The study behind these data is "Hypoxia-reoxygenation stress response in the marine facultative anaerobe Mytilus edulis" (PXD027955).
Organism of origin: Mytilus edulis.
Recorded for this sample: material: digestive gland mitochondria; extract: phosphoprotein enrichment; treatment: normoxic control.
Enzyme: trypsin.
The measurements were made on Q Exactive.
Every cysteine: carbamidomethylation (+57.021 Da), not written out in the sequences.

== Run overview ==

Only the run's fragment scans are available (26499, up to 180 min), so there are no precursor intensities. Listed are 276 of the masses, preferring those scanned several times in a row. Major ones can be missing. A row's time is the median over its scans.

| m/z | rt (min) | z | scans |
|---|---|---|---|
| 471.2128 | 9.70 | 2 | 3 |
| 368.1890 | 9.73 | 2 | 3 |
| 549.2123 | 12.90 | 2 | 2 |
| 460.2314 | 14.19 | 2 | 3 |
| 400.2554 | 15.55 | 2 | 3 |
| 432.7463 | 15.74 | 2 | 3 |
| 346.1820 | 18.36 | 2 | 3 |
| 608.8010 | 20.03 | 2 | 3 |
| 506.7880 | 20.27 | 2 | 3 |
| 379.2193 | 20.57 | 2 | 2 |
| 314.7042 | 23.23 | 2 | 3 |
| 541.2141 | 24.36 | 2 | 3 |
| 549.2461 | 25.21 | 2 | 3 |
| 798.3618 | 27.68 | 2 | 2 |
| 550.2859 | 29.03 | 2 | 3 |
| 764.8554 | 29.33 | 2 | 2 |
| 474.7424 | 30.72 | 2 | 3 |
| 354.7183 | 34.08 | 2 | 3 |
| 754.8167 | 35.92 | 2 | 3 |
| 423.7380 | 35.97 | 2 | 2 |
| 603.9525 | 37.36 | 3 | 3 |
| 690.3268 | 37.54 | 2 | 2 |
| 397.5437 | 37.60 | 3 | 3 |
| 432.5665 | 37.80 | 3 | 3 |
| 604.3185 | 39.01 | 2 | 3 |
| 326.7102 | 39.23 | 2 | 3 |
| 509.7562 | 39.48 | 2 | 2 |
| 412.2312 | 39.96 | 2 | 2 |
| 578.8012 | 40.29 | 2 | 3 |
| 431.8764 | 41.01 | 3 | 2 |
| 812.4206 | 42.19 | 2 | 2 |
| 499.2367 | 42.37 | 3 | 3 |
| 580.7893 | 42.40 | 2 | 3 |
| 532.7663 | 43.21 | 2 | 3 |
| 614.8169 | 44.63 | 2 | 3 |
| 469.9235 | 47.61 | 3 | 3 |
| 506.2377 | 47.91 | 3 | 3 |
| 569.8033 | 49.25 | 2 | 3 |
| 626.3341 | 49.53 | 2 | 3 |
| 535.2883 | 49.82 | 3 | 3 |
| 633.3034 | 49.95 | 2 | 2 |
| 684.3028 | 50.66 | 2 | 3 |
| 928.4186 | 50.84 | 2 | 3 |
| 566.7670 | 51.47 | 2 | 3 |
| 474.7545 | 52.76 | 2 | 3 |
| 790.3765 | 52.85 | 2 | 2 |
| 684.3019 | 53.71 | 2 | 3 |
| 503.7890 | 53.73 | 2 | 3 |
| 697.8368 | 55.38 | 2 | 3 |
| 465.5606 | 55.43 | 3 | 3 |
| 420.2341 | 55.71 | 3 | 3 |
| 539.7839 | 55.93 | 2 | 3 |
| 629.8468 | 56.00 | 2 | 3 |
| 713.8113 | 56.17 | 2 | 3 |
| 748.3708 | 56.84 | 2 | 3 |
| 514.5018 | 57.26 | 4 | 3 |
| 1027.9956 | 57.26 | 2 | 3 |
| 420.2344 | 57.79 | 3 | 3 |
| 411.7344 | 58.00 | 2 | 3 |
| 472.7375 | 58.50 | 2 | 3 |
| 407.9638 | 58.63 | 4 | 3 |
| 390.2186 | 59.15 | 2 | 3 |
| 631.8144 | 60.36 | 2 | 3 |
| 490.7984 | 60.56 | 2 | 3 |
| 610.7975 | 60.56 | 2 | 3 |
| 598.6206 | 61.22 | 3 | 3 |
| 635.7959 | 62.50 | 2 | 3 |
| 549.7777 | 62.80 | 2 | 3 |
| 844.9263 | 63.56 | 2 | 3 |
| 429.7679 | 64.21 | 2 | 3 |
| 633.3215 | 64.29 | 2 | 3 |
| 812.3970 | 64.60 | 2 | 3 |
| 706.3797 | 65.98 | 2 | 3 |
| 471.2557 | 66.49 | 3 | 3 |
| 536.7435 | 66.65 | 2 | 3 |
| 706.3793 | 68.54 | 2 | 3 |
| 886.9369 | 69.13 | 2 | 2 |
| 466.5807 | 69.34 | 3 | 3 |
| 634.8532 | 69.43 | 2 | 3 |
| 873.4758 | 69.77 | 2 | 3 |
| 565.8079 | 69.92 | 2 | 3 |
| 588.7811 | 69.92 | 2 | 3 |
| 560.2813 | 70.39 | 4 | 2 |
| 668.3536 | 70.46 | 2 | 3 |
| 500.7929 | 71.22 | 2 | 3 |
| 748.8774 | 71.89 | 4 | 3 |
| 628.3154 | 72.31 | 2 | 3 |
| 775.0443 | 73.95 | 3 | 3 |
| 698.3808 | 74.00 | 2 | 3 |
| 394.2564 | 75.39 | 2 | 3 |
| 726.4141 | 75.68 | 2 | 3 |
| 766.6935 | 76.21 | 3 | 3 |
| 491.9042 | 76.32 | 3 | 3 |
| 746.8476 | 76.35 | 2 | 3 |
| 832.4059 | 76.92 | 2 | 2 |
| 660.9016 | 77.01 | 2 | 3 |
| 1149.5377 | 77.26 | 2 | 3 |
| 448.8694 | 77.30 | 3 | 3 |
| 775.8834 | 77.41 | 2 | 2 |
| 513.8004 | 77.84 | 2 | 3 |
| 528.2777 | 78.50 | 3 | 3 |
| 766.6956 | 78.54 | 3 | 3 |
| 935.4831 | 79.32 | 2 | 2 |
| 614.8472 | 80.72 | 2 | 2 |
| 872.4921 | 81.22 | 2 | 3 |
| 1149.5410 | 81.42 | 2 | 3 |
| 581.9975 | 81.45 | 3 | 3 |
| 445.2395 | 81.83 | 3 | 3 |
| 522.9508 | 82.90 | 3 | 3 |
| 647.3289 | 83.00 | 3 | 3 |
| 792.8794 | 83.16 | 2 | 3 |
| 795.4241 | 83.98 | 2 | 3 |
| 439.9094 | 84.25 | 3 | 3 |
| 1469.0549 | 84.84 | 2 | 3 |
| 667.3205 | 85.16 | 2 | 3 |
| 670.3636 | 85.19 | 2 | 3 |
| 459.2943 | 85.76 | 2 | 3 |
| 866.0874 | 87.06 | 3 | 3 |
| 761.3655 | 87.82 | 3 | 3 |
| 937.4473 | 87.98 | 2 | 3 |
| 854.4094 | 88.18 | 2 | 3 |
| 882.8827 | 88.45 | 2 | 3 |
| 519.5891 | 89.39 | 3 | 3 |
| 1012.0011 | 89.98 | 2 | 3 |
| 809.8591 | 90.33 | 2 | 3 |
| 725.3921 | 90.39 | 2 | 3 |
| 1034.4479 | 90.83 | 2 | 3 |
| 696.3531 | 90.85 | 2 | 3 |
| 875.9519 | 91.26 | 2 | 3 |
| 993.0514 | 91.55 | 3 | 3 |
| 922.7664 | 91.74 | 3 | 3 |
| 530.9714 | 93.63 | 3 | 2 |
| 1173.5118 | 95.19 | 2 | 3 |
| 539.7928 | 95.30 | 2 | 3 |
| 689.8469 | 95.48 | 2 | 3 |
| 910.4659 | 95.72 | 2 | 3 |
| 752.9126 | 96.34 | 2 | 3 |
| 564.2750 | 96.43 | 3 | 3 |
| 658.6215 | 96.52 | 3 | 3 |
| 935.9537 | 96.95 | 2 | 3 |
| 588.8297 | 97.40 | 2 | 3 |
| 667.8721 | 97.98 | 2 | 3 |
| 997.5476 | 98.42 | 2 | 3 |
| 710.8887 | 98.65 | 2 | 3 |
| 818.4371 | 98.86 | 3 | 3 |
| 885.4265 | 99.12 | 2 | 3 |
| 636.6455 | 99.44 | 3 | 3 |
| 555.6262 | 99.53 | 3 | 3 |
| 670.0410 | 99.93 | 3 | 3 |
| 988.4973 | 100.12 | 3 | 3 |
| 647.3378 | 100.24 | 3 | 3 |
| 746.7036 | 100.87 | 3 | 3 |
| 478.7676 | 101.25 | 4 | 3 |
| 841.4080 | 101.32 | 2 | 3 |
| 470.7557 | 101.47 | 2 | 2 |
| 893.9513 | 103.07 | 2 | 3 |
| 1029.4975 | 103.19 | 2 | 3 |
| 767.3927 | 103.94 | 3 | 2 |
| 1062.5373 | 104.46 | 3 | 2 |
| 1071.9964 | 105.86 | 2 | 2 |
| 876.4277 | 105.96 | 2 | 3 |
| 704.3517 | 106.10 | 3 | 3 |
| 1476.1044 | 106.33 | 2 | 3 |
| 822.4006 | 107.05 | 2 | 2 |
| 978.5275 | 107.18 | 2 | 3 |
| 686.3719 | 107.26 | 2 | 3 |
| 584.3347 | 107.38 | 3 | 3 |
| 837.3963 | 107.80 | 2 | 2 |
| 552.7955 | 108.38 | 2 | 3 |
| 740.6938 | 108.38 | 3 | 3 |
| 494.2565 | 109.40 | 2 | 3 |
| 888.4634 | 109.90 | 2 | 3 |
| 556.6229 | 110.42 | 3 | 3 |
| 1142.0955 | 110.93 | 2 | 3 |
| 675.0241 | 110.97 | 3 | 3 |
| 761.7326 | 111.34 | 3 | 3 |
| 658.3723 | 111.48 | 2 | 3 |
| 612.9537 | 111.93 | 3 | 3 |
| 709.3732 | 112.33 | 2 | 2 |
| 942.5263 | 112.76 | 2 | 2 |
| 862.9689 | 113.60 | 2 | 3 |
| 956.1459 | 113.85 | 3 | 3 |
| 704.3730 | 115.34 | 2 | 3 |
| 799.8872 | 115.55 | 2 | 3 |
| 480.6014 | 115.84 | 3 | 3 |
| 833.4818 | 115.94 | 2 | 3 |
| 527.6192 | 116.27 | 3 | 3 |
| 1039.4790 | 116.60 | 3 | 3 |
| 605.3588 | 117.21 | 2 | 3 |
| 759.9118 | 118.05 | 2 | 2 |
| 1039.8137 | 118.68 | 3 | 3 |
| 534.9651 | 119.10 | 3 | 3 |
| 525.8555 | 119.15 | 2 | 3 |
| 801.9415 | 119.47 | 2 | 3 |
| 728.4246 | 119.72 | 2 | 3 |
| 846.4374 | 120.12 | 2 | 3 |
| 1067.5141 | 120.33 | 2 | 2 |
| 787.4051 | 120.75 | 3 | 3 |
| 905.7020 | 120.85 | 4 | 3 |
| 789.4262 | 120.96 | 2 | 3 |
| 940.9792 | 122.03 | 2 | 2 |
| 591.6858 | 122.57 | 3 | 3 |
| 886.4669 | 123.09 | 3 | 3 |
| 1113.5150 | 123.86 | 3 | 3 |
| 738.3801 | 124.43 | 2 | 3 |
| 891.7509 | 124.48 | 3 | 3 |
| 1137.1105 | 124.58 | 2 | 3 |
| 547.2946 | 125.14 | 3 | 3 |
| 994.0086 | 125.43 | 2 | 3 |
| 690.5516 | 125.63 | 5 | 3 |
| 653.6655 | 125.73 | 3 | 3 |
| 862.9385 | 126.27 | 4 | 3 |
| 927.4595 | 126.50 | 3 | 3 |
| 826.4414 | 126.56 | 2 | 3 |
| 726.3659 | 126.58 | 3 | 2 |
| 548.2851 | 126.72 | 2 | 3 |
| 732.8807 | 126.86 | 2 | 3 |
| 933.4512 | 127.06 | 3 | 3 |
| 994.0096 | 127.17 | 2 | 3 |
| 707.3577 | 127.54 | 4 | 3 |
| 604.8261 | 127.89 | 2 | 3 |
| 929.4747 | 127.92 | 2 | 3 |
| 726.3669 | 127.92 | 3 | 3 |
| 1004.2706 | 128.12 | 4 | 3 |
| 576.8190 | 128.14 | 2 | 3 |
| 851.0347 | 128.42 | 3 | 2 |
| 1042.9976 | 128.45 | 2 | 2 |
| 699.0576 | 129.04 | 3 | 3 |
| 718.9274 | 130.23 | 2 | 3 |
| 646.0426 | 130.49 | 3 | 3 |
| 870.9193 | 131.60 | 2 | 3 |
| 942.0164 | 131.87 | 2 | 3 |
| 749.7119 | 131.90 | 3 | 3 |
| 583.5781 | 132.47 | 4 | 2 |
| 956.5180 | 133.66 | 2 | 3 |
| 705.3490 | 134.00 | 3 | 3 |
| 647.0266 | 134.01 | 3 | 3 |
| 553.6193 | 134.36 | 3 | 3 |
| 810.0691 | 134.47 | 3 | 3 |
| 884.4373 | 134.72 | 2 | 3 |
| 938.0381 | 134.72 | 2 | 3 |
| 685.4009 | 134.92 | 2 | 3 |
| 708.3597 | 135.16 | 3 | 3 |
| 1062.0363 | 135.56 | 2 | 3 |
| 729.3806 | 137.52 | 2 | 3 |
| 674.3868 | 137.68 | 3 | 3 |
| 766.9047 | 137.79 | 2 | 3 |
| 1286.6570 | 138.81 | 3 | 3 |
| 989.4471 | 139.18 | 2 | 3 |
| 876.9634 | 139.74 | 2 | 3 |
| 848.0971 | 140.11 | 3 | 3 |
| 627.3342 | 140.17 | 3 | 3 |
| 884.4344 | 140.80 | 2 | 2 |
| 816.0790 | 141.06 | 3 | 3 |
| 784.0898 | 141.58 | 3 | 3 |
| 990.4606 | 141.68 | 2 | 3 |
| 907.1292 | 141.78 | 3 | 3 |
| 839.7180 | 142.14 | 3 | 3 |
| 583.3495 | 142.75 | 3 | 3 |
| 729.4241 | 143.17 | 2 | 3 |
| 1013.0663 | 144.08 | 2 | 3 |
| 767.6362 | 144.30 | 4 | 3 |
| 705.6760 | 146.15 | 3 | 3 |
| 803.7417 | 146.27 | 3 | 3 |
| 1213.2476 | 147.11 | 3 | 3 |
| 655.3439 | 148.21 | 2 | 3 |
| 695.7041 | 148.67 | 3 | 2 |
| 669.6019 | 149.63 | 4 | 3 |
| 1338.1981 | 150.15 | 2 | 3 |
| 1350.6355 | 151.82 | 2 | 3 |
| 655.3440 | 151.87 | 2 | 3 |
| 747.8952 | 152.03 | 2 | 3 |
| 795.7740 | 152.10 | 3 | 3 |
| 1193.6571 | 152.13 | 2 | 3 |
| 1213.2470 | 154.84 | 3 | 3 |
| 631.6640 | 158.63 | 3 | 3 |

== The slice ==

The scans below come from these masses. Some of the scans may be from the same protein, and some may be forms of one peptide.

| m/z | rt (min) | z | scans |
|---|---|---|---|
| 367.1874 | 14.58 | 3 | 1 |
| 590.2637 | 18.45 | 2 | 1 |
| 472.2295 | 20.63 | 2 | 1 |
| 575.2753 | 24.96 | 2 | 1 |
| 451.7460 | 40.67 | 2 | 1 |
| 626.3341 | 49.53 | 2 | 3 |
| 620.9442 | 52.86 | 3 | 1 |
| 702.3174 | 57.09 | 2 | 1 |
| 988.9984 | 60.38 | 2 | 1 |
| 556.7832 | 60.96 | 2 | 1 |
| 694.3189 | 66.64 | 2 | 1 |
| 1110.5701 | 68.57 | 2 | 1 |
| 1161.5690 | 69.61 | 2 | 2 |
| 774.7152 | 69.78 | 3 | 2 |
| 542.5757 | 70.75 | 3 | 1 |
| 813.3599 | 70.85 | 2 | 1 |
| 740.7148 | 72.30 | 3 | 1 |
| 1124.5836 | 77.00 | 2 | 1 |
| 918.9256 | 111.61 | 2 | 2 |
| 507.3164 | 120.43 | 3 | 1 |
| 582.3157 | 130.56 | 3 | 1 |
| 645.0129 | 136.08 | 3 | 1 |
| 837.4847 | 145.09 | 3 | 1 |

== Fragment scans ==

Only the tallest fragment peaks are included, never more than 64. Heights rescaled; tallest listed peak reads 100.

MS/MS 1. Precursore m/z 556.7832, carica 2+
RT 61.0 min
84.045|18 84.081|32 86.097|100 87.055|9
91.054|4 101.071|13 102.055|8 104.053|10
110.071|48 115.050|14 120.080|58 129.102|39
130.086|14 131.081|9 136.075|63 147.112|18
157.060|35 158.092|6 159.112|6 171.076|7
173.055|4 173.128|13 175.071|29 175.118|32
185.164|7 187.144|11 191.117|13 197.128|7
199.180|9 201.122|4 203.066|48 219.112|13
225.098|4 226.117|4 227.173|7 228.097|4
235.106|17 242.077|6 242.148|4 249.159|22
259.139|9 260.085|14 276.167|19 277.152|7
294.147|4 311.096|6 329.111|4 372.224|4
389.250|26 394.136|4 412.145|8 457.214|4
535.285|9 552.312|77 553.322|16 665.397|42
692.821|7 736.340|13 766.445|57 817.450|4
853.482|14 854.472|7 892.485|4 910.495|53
ID: SDGSTLYLTR
How sure: 99%
Protein: Probable arginine--tRNA ligase, mitochondrial (MEDL_58258, A0A8S3UL20)
Explained peaks: 86.097 -> immonium L/I | 136.075 -> immonium Y | 158.092 -> y1-NH3 | 173.055 -> internal DG | 175.071 -> a2 | 175.118 -> y1 | 203.066 -> b2 | 242.077 -> b3-H2O | 249.159 -> internal LY-CO | 259.139 -> y2-NH3 | 260.085 -> b3 | 276.167 -> y2 | 277.152 -> internal LY | 329.111 -> b4-H2O | 372.224 -> y3-NH3 | 389.250 -> y3 | 535.285 -> y4-NH3 | 552.312 -> y4 | 665.397 -> y5 | 766.445 -> y6 | 853.482 -> y7 | 892.485 -> y8-H2O | 910.495 -> y8

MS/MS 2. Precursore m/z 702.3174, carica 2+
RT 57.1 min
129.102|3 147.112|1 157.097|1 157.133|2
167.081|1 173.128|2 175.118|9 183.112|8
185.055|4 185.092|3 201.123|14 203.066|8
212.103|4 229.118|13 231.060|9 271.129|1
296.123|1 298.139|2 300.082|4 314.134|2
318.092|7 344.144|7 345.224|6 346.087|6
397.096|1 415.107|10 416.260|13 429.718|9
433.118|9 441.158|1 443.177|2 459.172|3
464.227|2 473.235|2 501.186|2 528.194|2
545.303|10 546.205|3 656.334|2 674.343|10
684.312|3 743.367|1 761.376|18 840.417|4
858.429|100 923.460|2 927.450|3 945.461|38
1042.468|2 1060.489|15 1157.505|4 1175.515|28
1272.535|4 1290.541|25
ID: IDDDSP[+15.9949]AEEAGLR
How sure: 35%
Protein: SLC9A3R1 (MEDL_3036, A0A8S3PUB7), if the peptide is right
Explained peaks: 157.097 -> internal P[+15.9949]A-CO | 175.118 -> y1 | 185.055 -> internal DS-H2O | 185.092 -> internal P[+15.9949]A | 201.123 -> a2 | 203.066 -> internal DS | 229.118 -> b2 | 231.060 -> internal DD | 296.123 -> internal P[+15.9949]AE-H2O | 300.082 -> internal DDS-H2O | 314.134 -> internal P[+15.9949]AE | 318.092 -> internal DDS | 344.144 -> b3 | 345.224 -> y3 | 346.087 -> internal DDD | 416.260 -> y4 | 429.718 -> y8++ | 433.118 -> internal DDDS | 441.158 -> b4-H2O | 443.177 -> internal P[+15.9949]AEE | 459.172 -> b4 | 464.227 -> y9-H2O++ | 473.235 -> y9++ | 528.194 -> b5-H2O | 545.303 -> y5 | 546.205 -> b5 | 656.334 -> y6-H2O | 674.343 -> y6 | 840.417 -> y8-H2O | 858.429 -> y8 | 927.450 -> y9-H2O | 945.461 -> y9 | 1042.468 -> y10-H2O | 1060.489 -> y10 | 1157.505 -> y11-H2O | 1175.515 -> y11 | 1272.535 -> y12-H2O | 1290.541 -> y12

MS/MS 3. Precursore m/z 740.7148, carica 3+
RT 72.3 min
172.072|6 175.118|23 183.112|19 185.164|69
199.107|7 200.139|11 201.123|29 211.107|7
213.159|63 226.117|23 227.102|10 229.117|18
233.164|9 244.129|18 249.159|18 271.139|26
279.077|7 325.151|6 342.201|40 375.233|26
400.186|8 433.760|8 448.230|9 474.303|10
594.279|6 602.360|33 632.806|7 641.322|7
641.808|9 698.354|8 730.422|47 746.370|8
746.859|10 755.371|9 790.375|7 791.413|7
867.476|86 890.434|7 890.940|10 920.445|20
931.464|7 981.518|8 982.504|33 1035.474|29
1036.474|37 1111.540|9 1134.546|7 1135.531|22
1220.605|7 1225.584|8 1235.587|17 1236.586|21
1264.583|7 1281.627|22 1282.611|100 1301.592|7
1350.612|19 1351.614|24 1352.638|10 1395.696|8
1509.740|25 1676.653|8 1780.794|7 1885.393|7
ID: IVEVNGVNIGNEN[+0.9840]HQQVVTR
How sure: 95%
Protein: SLC9A3R1 (MEDL_3036, A0A8S3PUB7)
Explained peaks: 172.072 -> internal NG | 175.118 -> y1 | 183.112 -> internal VT-H2O | 185.164 -> a2 | 201.123 -> internal VT | 211.107 -> internal VE-H2O | 213.159 -> b2 | 229.117 -> internal VE | 271.139 -> internal VNG | 342.201 -> b3 | 375.233 -> y3 | 474.303 -> y4 | 602.360 -> y5 | 632.806 -> y11-H2O++ | 641.808 -> y11++ | 698.354 -> y12++ | 730.422 -> y6 | 746.370 -> y13-H2O++ | 746.859 -> y13-NH3++ | 755.371 -> y13++ | 867.476 -> y7 | 890.434 -> y16++ | 890.940 -> y16++ iso1 | 931.464 -> y17-NH3++ | 982.504 -> y8 | 1111.540 -> y9 | 1225.584 -> y10 | 1282.611 -> y11 | 1395.696 -> y12 | 1509.740 -> y13

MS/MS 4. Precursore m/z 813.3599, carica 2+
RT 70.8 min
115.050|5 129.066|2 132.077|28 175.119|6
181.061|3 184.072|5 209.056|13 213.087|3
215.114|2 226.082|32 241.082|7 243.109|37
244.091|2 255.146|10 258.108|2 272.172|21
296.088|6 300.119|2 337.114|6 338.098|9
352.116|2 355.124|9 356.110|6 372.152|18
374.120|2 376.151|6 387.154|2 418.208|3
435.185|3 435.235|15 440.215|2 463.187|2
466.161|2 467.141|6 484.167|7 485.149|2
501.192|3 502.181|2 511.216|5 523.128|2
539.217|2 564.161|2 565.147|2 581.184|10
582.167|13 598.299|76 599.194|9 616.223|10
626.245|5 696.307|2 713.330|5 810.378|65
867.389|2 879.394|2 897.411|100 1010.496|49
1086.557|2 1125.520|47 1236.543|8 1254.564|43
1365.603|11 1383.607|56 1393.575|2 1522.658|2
ID: NQEEDISPDYYPR
How sure: 99%
Protein: SLC9A3R1 (MEDL_3036, A0A8S3PUB7)
Explained peaks: 175.119 -> y1 | 213.087 -> internal PD | 215.114 -> a2 | 226.082 -> b2-NH3 | 243.109 -> b2 | 255.146 -> y2-NH3 | 258.108 -> internal QE | 272.172 -> y2 | 300.119 -> internal SPD | 355.124 -> b3-NH3 | 356.110 -> internal EED-H2O | 372.152 -> b3 | 374.120 -> internal EED | 376.151 -> internal PDY | 387.154 -> internal QEE | 418.208 -> y3-NH3 | 435.235 -> y3 | 484.167 -> b4-NH3 | 501.192 -> b4 | 502.181 -> internal QEED | 539.217 -> internal PDYY | 598.299 -> y4 | 599.194 -> b5-NH3 | 616.223 -> b5 | 713.330 -> y5 | 810.378 -> y6 | 879.394 -> y7-H2O | 897.411 -> y7 | 1010.496 -> y8 | 1125.520 -> y9 | 1236.543 -> y10-H2O | 1254.564 -> y10 | 1365.603 -> y11-H2O | 1383.607 -> y11

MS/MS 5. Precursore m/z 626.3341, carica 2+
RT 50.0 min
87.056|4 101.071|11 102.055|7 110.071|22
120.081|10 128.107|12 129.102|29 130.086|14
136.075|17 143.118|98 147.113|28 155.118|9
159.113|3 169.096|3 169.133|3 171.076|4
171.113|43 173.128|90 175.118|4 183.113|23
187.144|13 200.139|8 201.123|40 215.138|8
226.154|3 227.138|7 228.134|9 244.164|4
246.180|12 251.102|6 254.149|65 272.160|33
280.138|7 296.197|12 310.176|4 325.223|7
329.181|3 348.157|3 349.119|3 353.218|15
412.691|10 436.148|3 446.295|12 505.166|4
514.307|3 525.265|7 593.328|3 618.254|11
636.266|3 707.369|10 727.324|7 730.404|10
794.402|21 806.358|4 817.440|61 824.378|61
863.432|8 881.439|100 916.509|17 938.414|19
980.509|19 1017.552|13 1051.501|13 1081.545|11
ID: GITVSSNM[+15.9949]SIVK
How sure: 99%
Protein: SLC9A3R1 (MEDL_3036, A0A8S3PUB7)
Explained peaks: 87.056 -> immonium N | 129.102 -> y1-H2O | 130.086 -> y1-NH3 | 143.118 -> a2 | 147.113 -> y1 | 171.113 -> b2 | 173.128 -> internal TV-CO | 183.113 -> internal TV-H2O | 187.144 -> internal IT-CO | 201.123 -> internal TV | 215.138 -> internal IT | 244.164 -> a3 | 246.180 -> y2 | 254.149 -> b3-H2O | 272.160 -> b3 | 348.157 -> internal M[+15.9949]SI | 349.119 -> internal SNM[+15.9949] | 353.218 -> b4-H2O | 436.148 -> internal SSNM[+15.9949] | 446.295 -> y4 | 593.328 -> y5 | 707.369 -> y6 | 730.404 -> y7-CH4SO | 794.402 -> y7 | 806.358 -> b8 | 817.440 -> y8-CH4SO | 863.432 -> y8-H2O | 881.439 -> y8 | 916.509 -> y9-CH4SO | 980.509 -> y9 | 1017.552 -> y10-CH4SO | 1081.545 -> y10

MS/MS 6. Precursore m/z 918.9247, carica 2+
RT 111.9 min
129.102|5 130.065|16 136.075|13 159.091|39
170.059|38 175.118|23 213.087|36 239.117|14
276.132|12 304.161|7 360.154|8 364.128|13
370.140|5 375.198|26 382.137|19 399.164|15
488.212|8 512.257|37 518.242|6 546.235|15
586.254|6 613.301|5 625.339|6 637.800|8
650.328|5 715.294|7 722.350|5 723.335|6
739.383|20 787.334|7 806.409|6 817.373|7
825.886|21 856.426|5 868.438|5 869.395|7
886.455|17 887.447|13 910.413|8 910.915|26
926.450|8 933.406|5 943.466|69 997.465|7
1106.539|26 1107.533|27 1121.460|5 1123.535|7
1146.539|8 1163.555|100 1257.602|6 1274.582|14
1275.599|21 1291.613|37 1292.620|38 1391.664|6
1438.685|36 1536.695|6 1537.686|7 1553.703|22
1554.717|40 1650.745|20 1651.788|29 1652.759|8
ID: WPDFQGYGFNLHAER
How sure: 99%
Protein: SLC9A3R1 (MEDL_3036, A0A8S3PUB7)
Explained peaks: 136.075 -> immonium Y | 159.091 -> immonium W | 175.118 -> y1 | 213.087 -> internal PD | 276.132 -> internal FQ | 304.161 -> y2 | 360.154 -> internal PDF | 375.198 -> y3 | 399.164 -> b3 | 488.212 -> internal PDFQ | 512.257 -> y4 | 518.242 -> a4 | 546.235 -> b4 | 625.339 -> y5 | 637.800 -> y11-NH3++ | 722.350 -> y6-NH3 | 739.383 -> y6 | 817.373 -> y14-NH3++ | 825.886 -> y14++ | 868.438 -> y7-H2O | 886.455 -> y7 | 910.413 -> prec-NH3++ | 926.450 -> y8-NH3 | 943.466 -> y8 | 1106.539 -> y9 | 1107.533 -> y9 iso1 | 1146.539 -> y10-NH3 | 1163.555 -> y10 | 1274.582 -> y11-NH3 | 1291.613 -> y11 | 1292.620 -> y11 iso1 | 1438.685 -> y12 | 1536.695 -> y13-NH3 | 1537.686 -> y13-NH3 iso1 | 1553.703 -> y13 | 1554.717 -> y13 iso1 | 1650.745 -> y14

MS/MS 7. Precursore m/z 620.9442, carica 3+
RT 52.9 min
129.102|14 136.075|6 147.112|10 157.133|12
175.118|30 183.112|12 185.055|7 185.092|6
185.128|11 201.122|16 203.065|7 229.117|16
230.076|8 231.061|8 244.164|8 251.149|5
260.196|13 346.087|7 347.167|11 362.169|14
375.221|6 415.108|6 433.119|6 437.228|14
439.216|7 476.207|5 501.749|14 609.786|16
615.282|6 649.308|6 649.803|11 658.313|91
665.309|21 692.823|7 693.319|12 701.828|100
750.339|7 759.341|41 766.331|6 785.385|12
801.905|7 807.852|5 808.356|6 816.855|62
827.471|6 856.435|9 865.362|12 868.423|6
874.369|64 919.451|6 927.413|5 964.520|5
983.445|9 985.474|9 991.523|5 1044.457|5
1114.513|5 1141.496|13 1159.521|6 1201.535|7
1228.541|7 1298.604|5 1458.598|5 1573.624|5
ID: IDDDSP[+15.9949]AEEAGLREGDR
How sure: 25%
Protein: SLC9A3R1 (MEDL_3036, A0A8S3PUB7), if the peptide is right
Explained peaks: 175.118 -> y1 | 185.055 -> internal DS-H2O | 185.092 -> internal P[+15.9949]A | 201.122 -> a2 | 203.065 -> internal DS | 229.117 -> b2 | 231.061 -> internal DD | 346.087 -> internal DDD | 347.167 -> y3 | 433.119 -> internal DDDS | 437.228 -> y8++ | 476.207 -> y4 | 501.749 -> y9++ | 649.308 -> y12-H2O++ | 649.803 -> y12-NH3++ | 658.313 -> y12++ | 692.823 -> y13-H2O++ | 701.828 -> y13++ | 750.339 -> y14-H2O++ | 759.341 -> y14++ | 785.385 -> y7-NH3 | 807.852 -> y15-H2O++ | 808.356 -> y15-H2O++ iso1 | 816.855 -> y15++ | 865.362 -> y16-H2O++ | 874.369 -> y16++ | 985.474 -> y9-NH3 | 1114.513 -> y10-NH3

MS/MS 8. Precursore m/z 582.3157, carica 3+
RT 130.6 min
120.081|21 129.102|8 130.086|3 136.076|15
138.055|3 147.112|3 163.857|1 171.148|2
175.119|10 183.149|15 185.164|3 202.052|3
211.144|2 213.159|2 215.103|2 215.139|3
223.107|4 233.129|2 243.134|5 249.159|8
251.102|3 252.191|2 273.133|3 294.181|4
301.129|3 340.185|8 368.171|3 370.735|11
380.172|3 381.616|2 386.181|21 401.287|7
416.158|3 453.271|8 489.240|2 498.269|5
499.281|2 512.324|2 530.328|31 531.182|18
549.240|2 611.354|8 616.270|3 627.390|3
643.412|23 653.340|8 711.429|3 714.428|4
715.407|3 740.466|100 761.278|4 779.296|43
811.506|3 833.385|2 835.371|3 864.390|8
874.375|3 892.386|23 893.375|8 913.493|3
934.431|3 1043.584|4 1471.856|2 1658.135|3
ID: TFHYDDIIPIEILR
How sure: 99%
Protein: EEF2KMT (MEDL_50389, A0A8S3U2W7)
Explained peaks: 120.081 -> immonium F | 136.076 -> immonium Y | 175.119 -> y1 | 183.149 -> internal IP-CO | 211.144 -> internal IP | 215.139 -> internal IE-CO | 243.134 -> internal IE | 273.133 -> internal HY-CO | 301.129 -> internal HY | 340.185 -> internal PIE | 368.171 -> b3-H2O | 370.735 -> y6++ | 386.181 -> b3 | 401.287 -> y3 | 416.158 -> internal HYD | 453.271 -> internal IPIE | 530.328 -> y4 | 531.182 -> internal HYDD | 549.240 -> b4 | 643.412 -> y5 | 740.466 -> y6 | 779.296 -> b6 | 864.390 -> a7 | 874.375 -> b7-H2O | 892.386 -> b7

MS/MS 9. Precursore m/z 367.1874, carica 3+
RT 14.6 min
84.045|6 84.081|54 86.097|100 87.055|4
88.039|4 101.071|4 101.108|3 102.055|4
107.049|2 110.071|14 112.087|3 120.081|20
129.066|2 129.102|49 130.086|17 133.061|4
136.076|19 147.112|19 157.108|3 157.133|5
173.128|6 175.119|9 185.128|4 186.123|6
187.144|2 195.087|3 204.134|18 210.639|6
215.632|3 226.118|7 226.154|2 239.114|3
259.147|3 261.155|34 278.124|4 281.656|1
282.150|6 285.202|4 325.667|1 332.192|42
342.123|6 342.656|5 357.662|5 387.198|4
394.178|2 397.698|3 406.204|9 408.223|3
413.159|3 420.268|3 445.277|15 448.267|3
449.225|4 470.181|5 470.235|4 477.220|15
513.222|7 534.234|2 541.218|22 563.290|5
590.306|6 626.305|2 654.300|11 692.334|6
ID: RKYDEFNK
How sure: 99%
Protein: SLC9A3R1 (MEDL_3036, A0A8S3PUB7)
Explained peaks: 84.045 -> immonium E-H2O | 84.081 -> immonium K-NH3 | 87.055 -> immonium N | 88.039 -> immonium D | 101.108 -> immonium K | 102.055 -> immonium E | 112.087 -> immonium R-NH3 | 120.081 -> immonium F | 129.102 -> y1-H2O | 130.086 -> y1-NH3 | 136.076 -> immonium Y | 147.112 -> y1 | 215.632 -> b3-H2O++ | 261.155 -> y2 | 282.150 -> b4++ | 285.202 -> b2 | 408.223 -> y3 | 420.268 -> a3 | 448.267 -> b3 | 563.290 -> b4 | 692.334 -> b5
Another precursor seems to contribute: M[+15.9949]GHAGAIIAGGK [z=3] - 204.134 -> y2 | 332.192 -> y4 | 342.123 -> b3 | 413.159 -> b4 | 445.277 -> y5 | 470.181 -> b5 | 541.218 -> b6 | 654.300 -> b7

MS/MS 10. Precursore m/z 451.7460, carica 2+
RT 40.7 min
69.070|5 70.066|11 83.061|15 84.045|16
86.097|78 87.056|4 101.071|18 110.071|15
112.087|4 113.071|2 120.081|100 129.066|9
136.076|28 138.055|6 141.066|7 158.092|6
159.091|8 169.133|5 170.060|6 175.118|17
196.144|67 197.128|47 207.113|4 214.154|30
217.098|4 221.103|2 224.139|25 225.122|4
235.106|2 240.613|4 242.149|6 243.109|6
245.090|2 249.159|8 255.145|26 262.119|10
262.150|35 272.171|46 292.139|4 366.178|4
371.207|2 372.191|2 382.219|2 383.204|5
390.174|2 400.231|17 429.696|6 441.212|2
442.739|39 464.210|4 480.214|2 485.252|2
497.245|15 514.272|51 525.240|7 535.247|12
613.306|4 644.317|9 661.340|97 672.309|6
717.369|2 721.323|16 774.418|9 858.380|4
ID: QLFNQPR
How sure: 99%
Protein: SLC9A3R1 (MEDL_3036, A0A8S3PUB7)
Explained peaks: 70.066 -> immonium P | 84.045 -> immonium Q-NH3 | 86.097 -> immonium L/I | 87.056 -> immonium N | 101.071 -> a1 | 112.087 -> immonium R-NH3 | 120.081 -> immonium F | 158.092 -> y1-NH3 | 175.118 -> y1 | 214.154 -> a2 | 224.139 -> b2-H2O | 225.122 -> b2-NH3 | 242.149 -> b2 | 243.109 -> internal NQ | 255.145 -> y2-NH3 | 262.119 -> internal FN | 272.171 -> y2 | 371.207 -> b3-H2O | 372.191 -> b3-NH3 | 382.219 -> y3-H2O | 383.204 -> y3-NH3 | 390.174 -> internal FNQ | 400.231 -> y3 | 442.739 -> prec-H2O++ | 485.252 -> b4-H2O | 497.245 -> y4-NH3 | 514.272 -> y4 | 613.306 -> b5-H2O | 644.317 -> y5-NH3 | 661.340 -> y5 | 774.418 -> y6

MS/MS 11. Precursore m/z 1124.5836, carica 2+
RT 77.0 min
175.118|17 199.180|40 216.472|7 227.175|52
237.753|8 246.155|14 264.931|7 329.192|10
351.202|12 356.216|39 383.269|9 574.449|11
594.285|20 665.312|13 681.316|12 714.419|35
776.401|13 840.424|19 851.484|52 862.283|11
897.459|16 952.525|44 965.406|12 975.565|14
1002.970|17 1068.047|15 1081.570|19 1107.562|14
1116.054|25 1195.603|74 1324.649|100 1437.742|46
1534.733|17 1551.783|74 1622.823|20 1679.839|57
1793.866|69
ID: ILEVNGANIENETHQQVIAR
How sure: 99%
Protein: SLC9A3R1 (MEDL_3036, A0A8S3PUB7)
Explained peaks: 175.118 -> y1 | 199.180 -> a2 | 227.175 -> b2 | 246.155 -> y2 | 356.216 -> b3 | 714.419 -> y6 | 776.401 -> y13++ | 840.424 -> y15++ | 851.484 -> y7 | 897.459 -> y16++ | 952.525 -> y8 | 1068.047 -> y19++ | 1081.570 -> y9 | 1116.054 -> prec-NH3++ | 1195.603 -> y10 | 1324.649 -> y11 | 1437.742 -> y12 | 1534.733 -> b14 | 1551.783 -> y13 | 1622.823 -> y14 | 1679.839 -> y15 | 1793.866 -> y16

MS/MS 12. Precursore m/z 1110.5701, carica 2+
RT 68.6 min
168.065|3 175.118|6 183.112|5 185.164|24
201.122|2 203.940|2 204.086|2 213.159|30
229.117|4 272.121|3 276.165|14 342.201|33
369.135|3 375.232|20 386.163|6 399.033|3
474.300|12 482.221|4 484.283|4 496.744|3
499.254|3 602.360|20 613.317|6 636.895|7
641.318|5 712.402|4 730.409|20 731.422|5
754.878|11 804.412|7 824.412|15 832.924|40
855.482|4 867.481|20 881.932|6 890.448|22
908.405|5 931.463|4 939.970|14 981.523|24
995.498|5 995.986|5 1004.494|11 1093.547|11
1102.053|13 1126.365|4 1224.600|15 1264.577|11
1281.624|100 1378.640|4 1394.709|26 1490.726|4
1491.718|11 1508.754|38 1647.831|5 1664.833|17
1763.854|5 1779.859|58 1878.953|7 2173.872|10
Same neutral mass as scan 3, at another charge, but 4 min earlier. A modification may sit on another residue here, which would move the fragments between the two sites. Recurring here: scan 3's b3, y1, y3, y4, y5, y6, y7 and y16++.
ID: IVEVN[+0.9840]GVNIGNENHQQVVTR
How sure: 99%
Protein: SLC9A3R1 (MEDL_3036, A0A8S3PUB7)
Explained peaks: 175.118 -> y1 | 183.112 -> internal VT-H2O | 185.164 -> a2 | 201.122 -> internal VT | 213.159 -> b2 | 229.117 -> internal VE | 272.121 -> internal VN[+0.9840]G | 276.165 -> y2 | 342.201 -> b3 | 375.232 -> y3 | 386.163 -> internal N[+0.9840]GVN | 474.300 -> y4 | 602.360 -> y5 | 613.317 -> b6 | 641.318 -> y11++ | 712.402 -> y6-H2O | 730.409 -> y6 | 754.878 -> y13++ | 804.412 -> y14++ | 824.412 -> y15-NH3++ | 832.924 -> y15++ | 867.481 -> y7 | 881.932 -> y16-NH3++ | 890.448 -> y16++ | 931.463 -> y17-NH3++ | 939.970 -> y17++ | 981.523 -> y8 | 995.498 -> y18-H2O++ | 995.986 -> y18-NH3++ | 1004.494 -> y18++ | 1093.547 -> b11-NH3 | 1102.053 -> prec-NH3++ | 1224.600 -> y10 | 1281.624 -> y11 | 1394.709 -> y12 | 1490.726 -> b14 | 1491.718 -> y13-NH3 | 1508.754 -> y13 | 1647.831 -> y15-NH3 | 1664.833 -> y15 | 1779.859 -> y16 | 1878.953 -> y17

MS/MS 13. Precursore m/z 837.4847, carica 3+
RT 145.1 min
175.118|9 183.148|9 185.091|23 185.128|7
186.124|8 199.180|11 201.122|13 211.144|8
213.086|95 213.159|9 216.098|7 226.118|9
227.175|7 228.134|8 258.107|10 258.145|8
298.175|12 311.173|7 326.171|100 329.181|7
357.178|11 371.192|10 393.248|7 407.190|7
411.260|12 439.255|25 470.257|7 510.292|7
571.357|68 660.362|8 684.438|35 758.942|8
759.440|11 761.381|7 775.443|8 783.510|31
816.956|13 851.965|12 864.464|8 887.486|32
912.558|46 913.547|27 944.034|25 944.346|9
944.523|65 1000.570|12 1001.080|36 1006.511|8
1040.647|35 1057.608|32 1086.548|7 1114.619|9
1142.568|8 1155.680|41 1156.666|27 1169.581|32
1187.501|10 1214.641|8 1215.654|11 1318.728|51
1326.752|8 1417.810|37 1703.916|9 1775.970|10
ID: LAPDIILAADVVYDKEVIPSLVR via the M+1 peak
How sure: 99%
Protein: EEF2KMT (MEDL_50389, A0A8S3U2W7)
Explained peaks: 175.118 -> y1 | 185.128 -> b2 | 258.107 -> internal AAD | 298.175 -> internal IPS | 326.171 -> internal PDI | 357.178 -> internal AADV | 371.192 -> internal LAAD | 407.190 -> internal YDK | 411.260 -> internal IPSL | 439.255 -> internal PDII | 510.292 -> b5 | 571.357 -> y5 | 684.438 -> y6 | 758.942 -> y13++ | 759.440 -> y13++ iso1 | 783.510 -> y7 | 851.965 -> y15++ | 887.486 -> y16++ | 912.558 -> y8 | 944.034 -> y17++ | 1000.570 -> y18++ | 1001.080 -> y18++ iso1 | 1040.647 -> y9 | 1114.619 -> y20++ | 1155.680 -> y10 | 1318.728 -> y11 | 1417.810 -> y12

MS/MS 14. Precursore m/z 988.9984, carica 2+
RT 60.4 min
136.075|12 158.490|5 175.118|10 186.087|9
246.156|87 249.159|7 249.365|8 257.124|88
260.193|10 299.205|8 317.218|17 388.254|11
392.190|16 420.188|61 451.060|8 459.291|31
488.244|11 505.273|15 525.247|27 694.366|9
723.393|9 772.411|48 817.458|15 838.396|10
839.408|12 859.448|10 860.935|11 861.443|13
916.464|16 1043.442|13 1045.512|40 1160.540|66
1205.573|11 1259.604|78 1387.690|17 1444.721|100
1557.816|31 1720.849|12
ID: AGQYIGKVDEGSPSEAAGLK
How sure: 99%
Protein: SLC9A3R1 (MEDL_3036, A0A8S3PUB7)
Explained peaks: 136.075 -> immonium Y | 186.087 -> internal GQ | 257.124 -> b3 | 260.193 -> y2 | 299.205 -> y3-H2O | 317.218 -> y3 | 388.254 -> y4 | 392.190 -> a4 | 420.188 -> b4 | 459.291 -> y5 | 772.411 -> y8 | 817.458 -> b8 | 859.448 -> y9 | 860.935 -> y17++ | 861.443 -> y17++ iso1 | 916.464 -> y10 | 1045.512 -> y11 | 1160.540 -> y12 | 1205.573 -> b12 | 1259.604 -> y13 | 1387.690 -> y14 | 1444.721 -> y15 | 1557.816 -> y16 | 1720.849 -> y17

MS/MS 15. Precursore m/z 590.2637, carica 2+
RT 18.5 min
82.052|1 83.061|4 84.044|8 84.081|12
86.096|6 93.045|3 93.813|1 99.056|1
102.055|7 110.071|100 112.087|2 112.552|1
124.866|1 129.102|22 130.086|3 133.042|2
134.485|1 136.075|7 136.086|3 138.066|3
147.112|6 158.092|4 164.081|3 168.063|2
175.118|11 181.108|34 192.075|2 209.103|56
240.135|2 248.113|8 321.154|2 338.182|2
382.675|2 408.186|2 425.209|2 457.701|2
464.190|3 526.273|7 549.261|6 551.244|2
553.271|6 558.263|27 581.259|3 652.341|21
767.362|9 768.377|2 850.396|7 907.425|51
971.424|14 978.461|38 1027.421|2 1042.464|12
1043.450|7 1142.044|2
ID: HAGM[+15.9949]DVQSYR
How sure: 99%
Protein: Aspartate aminotransferase (MEDL_18267, A0A8S3R3X9)
Explained peaks: 84.044 -> immonium Q-NH3 | 110.071 -> immonium H | 112.087 -> immonium R-NH3 | 136.075 -> immonium Y | 158.092 -> y1-NH3 | 175.118 -> y1 | 181.108 -> a2 | 209.103 -> b2 | 248.113 -> b3-H2O | 321.154 -> y2-NH3 | 338.182 -> y2 | 408.186 -> y3-NH3 | 425.209 -> y3 | 457.701 -> y7++ | 464.190 -> b5-CH4SO | 553.271 -> y4 | 558.263 -> prec-CH4SO++ | 581.259 -> prec-H2O++ | 652.341 -> y5 | 767.362 -> y6 | 907.425 -> y8-CH4SO | 971.424 -> y8 | 978.461 -> y9-CH4SO | 1042.464 -> y9

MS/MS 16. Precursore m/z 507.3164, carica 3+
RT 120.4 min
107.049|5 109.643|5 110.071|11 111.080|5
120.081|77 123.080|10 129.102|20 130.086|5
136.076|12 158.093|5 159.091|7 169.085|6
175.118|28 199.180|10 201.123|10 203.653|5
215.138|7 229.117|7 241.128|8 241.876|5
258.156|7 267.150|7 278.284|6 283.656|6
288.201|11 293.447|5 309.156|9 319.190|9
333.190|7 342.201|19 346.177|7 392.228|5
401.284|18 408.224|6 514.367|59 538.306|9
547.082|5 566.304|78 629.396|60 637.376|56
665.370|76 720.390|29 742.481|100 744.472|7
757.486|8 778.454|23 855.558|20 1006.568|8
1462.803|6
ID: TRPPNVILDLILR
How sure: 99%
Protein: non-specific serine/threonine protein kinase (MEDL_44486, A0A8S3TPM7)
Explained peaks: 158.093 -> y1-NH3 | 175.118 -> y1 | 201.123 -> internal LD-CO | 229.117 -> internal LD | 241.128 -> b2-NH3 | 258.156 -> b2 | 283.656 -> b5++ | 288.201 -> y2 | 309.156 -> internal PPN | 333.190 -> b6++ | 342.201 -> internal ILD | 401.284 -> y3 | 408.224 -> internal PPNV | 514.367 -> y4 | 538.306 -> a5 | 566.304 -> b5 | 629.396 -> y5 | 637.376 -> a6 | 665.370 -> b6 | 742.481 -> y6 | 778.454 -> b7 | 855.558 -> y7 | 1006.568 -> b9

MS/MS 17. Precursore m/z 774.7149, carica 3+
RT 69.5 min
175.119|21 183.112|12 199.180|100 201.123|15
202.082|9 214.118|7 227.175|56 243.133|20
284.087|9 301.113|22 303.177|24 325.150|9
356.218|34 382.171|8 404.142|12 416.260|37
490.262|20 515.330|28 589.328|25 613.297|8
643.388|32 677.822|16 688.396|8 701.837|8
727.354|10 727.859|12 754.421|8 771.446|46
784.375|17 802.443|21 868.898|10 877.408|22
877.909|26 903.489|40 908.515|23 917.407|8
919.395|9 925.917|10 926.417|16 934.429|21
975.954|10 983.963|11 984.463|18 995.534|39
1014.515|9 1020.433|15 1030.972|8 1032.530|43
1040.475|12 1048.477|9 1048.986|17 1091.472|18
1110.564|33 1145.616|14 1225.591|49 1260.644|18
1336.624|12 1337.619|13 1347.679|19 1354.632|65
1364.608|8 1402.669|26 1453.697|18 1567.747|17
ID: IIEVNGENVEDDSHQQVIQR
How sure: 99%
Protein: SLC9A3R1 (MEDL_3036, A0A8S3PUB7)
Explained peaks: 175.119 -> y1 | 199.180 -> a2 | 214.118 -> internal VN | 227.175 -> b2 | 243.133 -> internal IE | 301.113 -> internal NGE | 303.177 -> y2 | 356.218 -> b3 | 416.260 -> y3 | 515.330 -> y4 | 613.297 -> y10++ | 643.388 -> y5 | 677.822 -> y11++ | 727.354 -> y12++ | 727.859 -> y12++ iso1 | 754.421 -> y6-NH3 | 771.446 -> y6 | 784.375 -> y13++ | 868.898 -> y15-NH3++ | 877.408 -> y15++ | 877.909 -> y15++ iso1 | 925.917 -> y16-NH3++ | 926.417 -> y16-NH3++ iso1 | 934.429 -> y16++ | 983.963 -> y17++ | 984.463 -> y17++ iso1 | 995.534 -> y8 | 1048.477 -> y18++ | 1048.986 -> y18++ iso1 | 1110.564 -> y9 | 1225.591 -> y10 | 1336.624 -> y11-H2O | 1337.619 -> y11-H2O iso1 | 1354.632 -> y11 | 1453.697 -> y12 | 1567.747 -> y13

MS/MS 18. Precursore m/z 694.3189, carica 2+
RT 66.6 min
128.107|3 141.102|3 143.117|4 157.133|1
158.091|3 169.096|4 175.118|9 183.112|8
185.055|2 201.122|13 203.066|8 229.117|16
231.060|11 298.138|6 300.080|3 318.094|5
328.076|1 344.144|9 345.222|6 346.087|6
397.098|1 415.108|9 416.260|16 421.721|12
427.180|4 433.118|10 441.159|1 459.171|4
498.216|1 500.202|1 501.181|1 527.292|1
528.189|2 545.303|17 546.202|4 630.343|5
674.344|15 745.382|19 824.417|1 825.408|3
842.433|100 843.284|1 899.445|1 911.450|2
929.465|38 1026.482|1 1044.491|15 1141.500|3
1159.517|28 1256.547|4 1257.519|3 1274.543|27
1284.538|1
ID: IDDDSPAEEAGLR
How sure: 99%
Protein: SLC9A3R1 (MEDL_3036, A0A8S3PUB7)
Explained peaks: 141.102 -> internal PA-CO | 158.091 -> y1-NH3 | 169.096 -> internal PA | 175.118 -> y1 | 185.055 -> internal DS-H2O | 201.122 -> a2 | 203.066 -> internal DS | 229.117 -> b2 | 231.060 -> internal DD | 298.138 -> internal PAE | 300.080 -> internal DDS-H2O | 318.094 -> internal DDS | 344.144 -> b3 | 345.222 -> y3 | 346.087 -> internal DDD | 416.260 -> y4 | 421.721 -> y8++ | 427.180 -> internal PAEE | 433.118 -> internal DDDS | 441.159 -> b4-H2O | 459.171 -> b4 | 498.216 -> internal PAEEA | 527.292 -> y5-H2O | 528.189 -> b5-H2O | 545.303 -> y5 | 546.202 -> b5 | 674.344 -> y6 | 745.382 -> y7 | 824.417 -> y8-H2O | 825.408 -> y8-NH3 | 842.433 -> y8 | 911.450 -> y9-H2O | 929.465 -> y9 | 1026.482 -> y10-H2O | 1044.491 -> y10 | 1141.500 -> y11-H2O | 1159.517 -> y11 | 1257.519 -> y12-NH3 | 1274.543 -> y12

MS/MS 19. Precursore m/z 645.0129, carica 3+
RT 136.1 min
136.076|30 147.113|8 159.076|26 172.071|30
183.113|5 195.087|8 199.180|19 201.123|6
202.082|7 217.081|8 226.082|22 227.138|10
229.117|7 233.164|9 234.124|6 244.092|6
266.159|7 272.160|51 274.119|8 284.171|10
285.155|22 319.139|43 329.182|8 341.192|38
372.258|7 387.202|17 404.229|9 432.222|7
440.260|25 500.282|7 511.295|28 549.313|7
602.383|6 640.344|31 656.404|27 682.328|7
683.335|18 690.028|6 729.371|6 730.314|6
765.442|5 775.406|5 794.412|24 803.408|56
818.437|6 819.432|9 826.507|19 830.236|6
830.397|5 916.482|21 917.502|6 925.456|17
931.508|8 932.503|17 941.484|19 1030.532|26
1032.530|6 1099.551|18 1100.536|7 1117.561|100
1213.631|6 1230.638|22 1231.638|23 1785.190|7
ID: SAIIGNFISNLYEAVGHK
How sure: 99%
Protein: Probable arginine--tRNA ligase, mitochondrial (MEDL_58258, A0A8S3UL20)
Explained peaks: 136.076 -> immonium Y | 147.113 -> y1 | 159.076 -> b2 | 172.071 -> internal GN | 183.113 -> internal IS-H2O | 195.087 -> internal GH | 201.123 -> internal IS | 202.082 -> internal SN | 266.159 -> y2-H2O | 272.160 -> b3 | 284.171 -> y2 | 285.155 -> internal IGN | 319.139 -> internal GNF | 341.192 -> y3 | 432.222 -> internal IGNF | 440.260 -> y4 | 511.295 -> y5 | 640.344 -> y6 | 803.408 -> y7 | 916.482 -> y8 | 1030.532 -> y9 | 1099.551 -> y10-H2O | 1100.536 -> y10-NH3 | 1117.561 -> y10 | 1213.631 -> y11-NH3 | 1230.638 -> y11 | 1231.638 -> y11 iso1

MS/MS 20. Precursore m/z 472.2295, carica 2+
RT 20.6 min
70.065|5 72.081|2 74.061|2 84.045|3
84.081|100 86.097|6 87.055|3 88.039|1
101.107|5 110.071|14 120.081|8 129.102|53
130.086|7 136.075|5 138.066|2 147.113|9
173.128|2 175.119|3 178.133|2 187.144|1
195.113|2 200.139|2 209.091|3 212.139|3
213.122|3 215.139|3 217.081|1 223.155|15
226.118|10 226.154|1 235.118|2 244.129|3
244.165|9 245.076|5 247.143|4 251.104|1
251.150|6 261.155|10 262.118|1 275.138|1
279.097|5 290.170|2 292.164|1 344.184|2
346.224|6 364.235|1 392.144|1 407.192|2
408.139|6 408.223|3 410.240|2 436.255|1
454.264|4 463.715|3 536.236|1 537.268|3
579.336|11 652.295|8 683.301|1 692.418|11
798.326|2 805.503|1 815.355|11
Relative to scan 9, the neutral mass is about 156.10 Da lighter. Shared peaks include that scan's y1, y2 and y3. Moved by the same mass: scan 9's b3 to 292.164 (b2 here), b4 to 407.192 (b3 here), b5 to 536.236 (b4 here).
ID: KYDEFNK
How sure: 99%
Protein: SLC9A3R1 (MEDL_3036, A0A8S3PUB7)
Explained peaks: 84.045 -> immonium E-H2O | 84.081 -> immonium K-NH3 | 87.055 -> immonium N | 88.039 -> immonium D | 101.107 -> a1 | 120.081 -> immonium F | 129.102 -> y1-H2O | 130.086 -> y1-NH3 | 136.075 -> immonium Y | 147.113 -> y1 | 244.129 -> y2-NH3 | 261.155 -> y2 | 275.138 -> b2-NH3 | 292.164 -> b2 | 392.144 -> internal DEF | 407.192 -> b3 | 408.139 -> internal YDE | 408.223 -> y3 | 463.715 -> prec-NH3++ | 536.236 -> b4 | 537.268 -> y4 | 652.295 -> y5 | 683.301 -> b5 | 798.326 -> y6-NH3 | 815.355 -> y6

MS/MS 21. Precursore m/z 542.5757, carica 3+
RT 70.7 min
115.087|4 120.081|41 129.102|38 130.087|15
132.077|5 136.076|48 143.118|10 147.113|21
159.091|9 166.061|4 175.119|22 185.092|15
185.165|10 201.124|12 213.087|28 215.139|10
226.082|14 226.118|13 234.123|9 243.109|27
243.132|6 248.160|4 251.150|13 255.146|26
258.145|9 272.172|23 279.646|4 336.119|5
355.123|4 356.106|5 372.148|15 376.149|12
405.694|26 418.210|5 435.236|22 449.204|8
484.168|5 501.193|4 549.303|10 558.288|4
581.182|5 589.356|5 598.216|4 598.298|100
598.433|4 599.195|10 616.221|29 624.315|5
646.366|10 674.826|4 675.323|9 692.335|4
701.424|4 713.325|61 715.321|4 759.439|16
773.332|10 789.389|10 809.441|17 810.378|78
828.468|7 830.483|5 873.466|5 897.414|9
The same neutral mass as scan 4, in a different charge state and at about the same time. Recurring here: that scan's b5, y1, y2, y3, y4, y5, y6 and y7.
ID: NQEEDISPDYYPR
How sure: 99%
Protein: SLC9A3R1 (MEDL_3036, A0A8S3PUB7)
Explained peaks: 136.076 -> immonium Y | 175.119 -> y1 | 185.092 -> internal SP | 201.124 -> internal IS | 213.087 -> internal PD | 226.082 -> b2-NH3 | 243.109 -> b2 | 255.146 -> y2-NH3 | 272.172 -> y2 | 355.123 -> b3-NH3 | 372.148 -> b3 | 376.149 -> internal PDY | 405.694 -> y6++ | 418.210 -> y3-NH3 | 435.236 -> y3 | 449.204 -> y7++ | 484.168 -> b4-NH3 | 501.193 -> b4 | 598.216 -> b5-H2O | 598.298 -> y4 | 599.195 -> b5-NH3 | 616.221 -> b5 | 713.325 -> y5 | 810.378 -> y6 | 897.414 -> y7

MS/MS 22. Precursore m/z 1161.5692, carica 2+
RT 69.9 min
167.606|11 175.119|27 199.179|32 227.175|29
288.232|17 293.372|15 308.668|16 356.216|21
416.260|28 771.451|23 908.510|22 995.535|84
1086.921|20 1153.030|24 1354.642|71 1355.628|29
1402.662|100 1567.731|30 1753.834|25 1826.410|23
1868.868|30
The same neutral mass as scan 17, at another charge and at about the same time. The peaks in common include scan 17's b2, b3, y1, y3, y6, y8, y11 and y13.
ID: IIEVNGENVEDDSHQQVIQR
How sure: 99%
Protein: SLC9A3R1 (MEDL_3036, A0A8S3PUB7)
Explained peaks: 175.119 -> y1 | 199.179 -> a2 | 227.175 -> b2 | 356.216 -> b3 | 416.260 -> y3 | 771.451 -> y6 | 908.510 -> y7 | 995.535 -> y8 | 1354.642 -> y11 | 1567.731 -> y13 | 1753.834 -> y15

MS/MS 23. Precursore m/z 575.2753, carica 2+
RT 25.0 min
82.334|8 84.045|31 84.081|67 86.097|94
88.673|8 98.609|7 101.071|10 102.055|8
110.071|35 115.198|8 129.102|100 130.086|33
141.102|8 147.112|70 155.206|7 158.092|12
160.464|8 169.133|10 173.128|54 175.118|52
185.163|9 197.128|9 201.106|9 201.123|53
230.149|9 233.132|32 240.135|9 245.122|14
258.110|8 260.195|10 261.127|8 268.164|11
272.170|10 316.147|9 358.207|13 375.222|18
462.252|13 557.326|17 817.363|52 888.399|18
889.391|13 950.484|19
ID: unidentified

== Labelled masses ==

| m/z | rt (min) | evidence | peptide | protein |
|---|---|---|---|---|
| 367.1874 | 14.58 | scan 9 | RKYDEFNK | SLC9A3R1 (A0A8S3PUB7) |
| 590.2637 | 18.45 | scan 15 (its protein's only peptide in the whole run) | HAGM[+15.9949]DVQSYR | Aspartate aminotransferase (A0A8S3R3X9) (rests on one peptide) |
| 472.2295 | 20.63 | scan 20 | KYDEFNK | SLC9A3R1 (A0A8S3PUB7) |
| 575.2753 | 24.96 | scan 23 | unknown | - |
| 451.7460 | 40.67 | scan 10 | QLFNQPR | SLC9A3R1 (A0A8S3PUB7) |
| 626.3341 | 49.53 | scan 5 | GITVSSNM[+15.9949]SIVK | SLC9A3R1 (A0A8S3PUB7) |
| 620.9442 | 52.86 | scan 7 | IDDDSP[+15.9949]AEEAGLREGDR (only a guess) | SLC9A3R1 (A0A8S3PUB7), if the peptide is right |
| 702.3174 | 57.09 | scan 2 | IDDDSP[+15.9949]AEEAGLR (only a guess) | SLC9A3R1 (A0A8S3PUB7), if the peptide is right |
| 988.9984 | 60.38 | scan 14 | AGQYIGKVDEGSPSEAAGLK | SLC9A3R1 (A0A8S3PUB7) |
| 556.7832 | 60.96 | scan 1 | SDGSTLYLTR | Probable arginine--tRNA ligase, mitochondrial (A0A8S3UL20) |
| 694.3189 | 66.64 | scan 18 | IDDDSPAEEAGLR | SLC9A3R1 (A0A8S3PUB7) |
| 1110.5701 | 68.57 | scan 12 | IVEVN[+0.9840]GVNIGNENHQQVVTR | SLC9A3R1 (A0A8S3PUB7) |
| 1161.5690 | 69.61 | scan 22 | IIEVNGENVEDDSHQQVIQR | SLC9A3R1 (A0A8S3PUB7) |
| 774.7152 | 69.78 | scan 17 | IIEVNGENVEDDSHQQVIQR | SLC9A3R1 (A0A8S3PUB7) |
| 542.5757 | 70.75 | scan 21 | NQEEDISPDYYPR | SLC9A3R1 (A0A8S3PUB7) |
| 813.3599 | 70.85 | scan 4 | NQEEDISPDYYPR | SLC9A3R1 (A0A8S3PUB7) |
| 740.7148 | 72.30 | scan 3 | IVEVNGVNIGNEN[+0.9840]HQQVVTR | SLC9A3R1 (A0A8S3PUB7) |
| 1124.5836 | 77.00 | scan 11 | ILEVNGANIENETHQQVIAR | SLC9A3R1 (A0A8S3PUB7) |
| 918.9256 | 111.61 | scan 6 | WPDFQGYGFNLHAER | SLC9A3R1 (A0A8S3PUB7) |
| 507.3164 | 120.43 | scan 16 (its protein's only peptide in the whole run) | TRPPNVILDLILR | non-specific serine/threonine protein kinase (A0A8S3TPM7) (rests on one peptide) |
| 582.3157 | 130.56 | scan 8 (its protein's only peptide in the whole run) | TFHYDDIIPIEILR | EEF2KMT (A0A8S3U2W7) (rests on one peptide) |
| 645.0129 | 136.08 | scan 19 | SAIIGNFISNLYEAVGHK | Probable arginine--tRNA ligase, mitochondrial (A0A8S3UL20) |
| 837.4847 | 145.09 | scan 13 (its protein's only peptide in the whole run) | LAPDIILAADVVYDKEVIPSLVR via the M+1 peak | EEF2KMT (A0A8S3U2W7) (rests on one peptide) |

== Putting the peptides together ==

- Scans 1 and 19: 2 peptides of Probable arginine--tRNA ligase, mitochondrial (MEDL_58258, A0A8S3UL20). These scans cover residues 173-190 and 422-431 of its 688 residues.
- Scans 3, 4, 5, 6, 9, 10, 11, 12, 14, 17, 18, 20, 21 and 22: 11 peptides of SLC9A3R1 (MEDL_3036, A0A8S3PUB7). These scans cover residues 35-54, 59-78, 203-217, 227-239, 244-263, 288-306, 323-335, 383-402 and 523-530 of its 531 residues. Scans 2 and 7 may belong here too.
- Scans 8 and 13: 2 peptides of EEF2KMT (MEDL_50389, A0A8S3U2W7). These scans cover residues 273-295 and 347-360 of its 366 residues.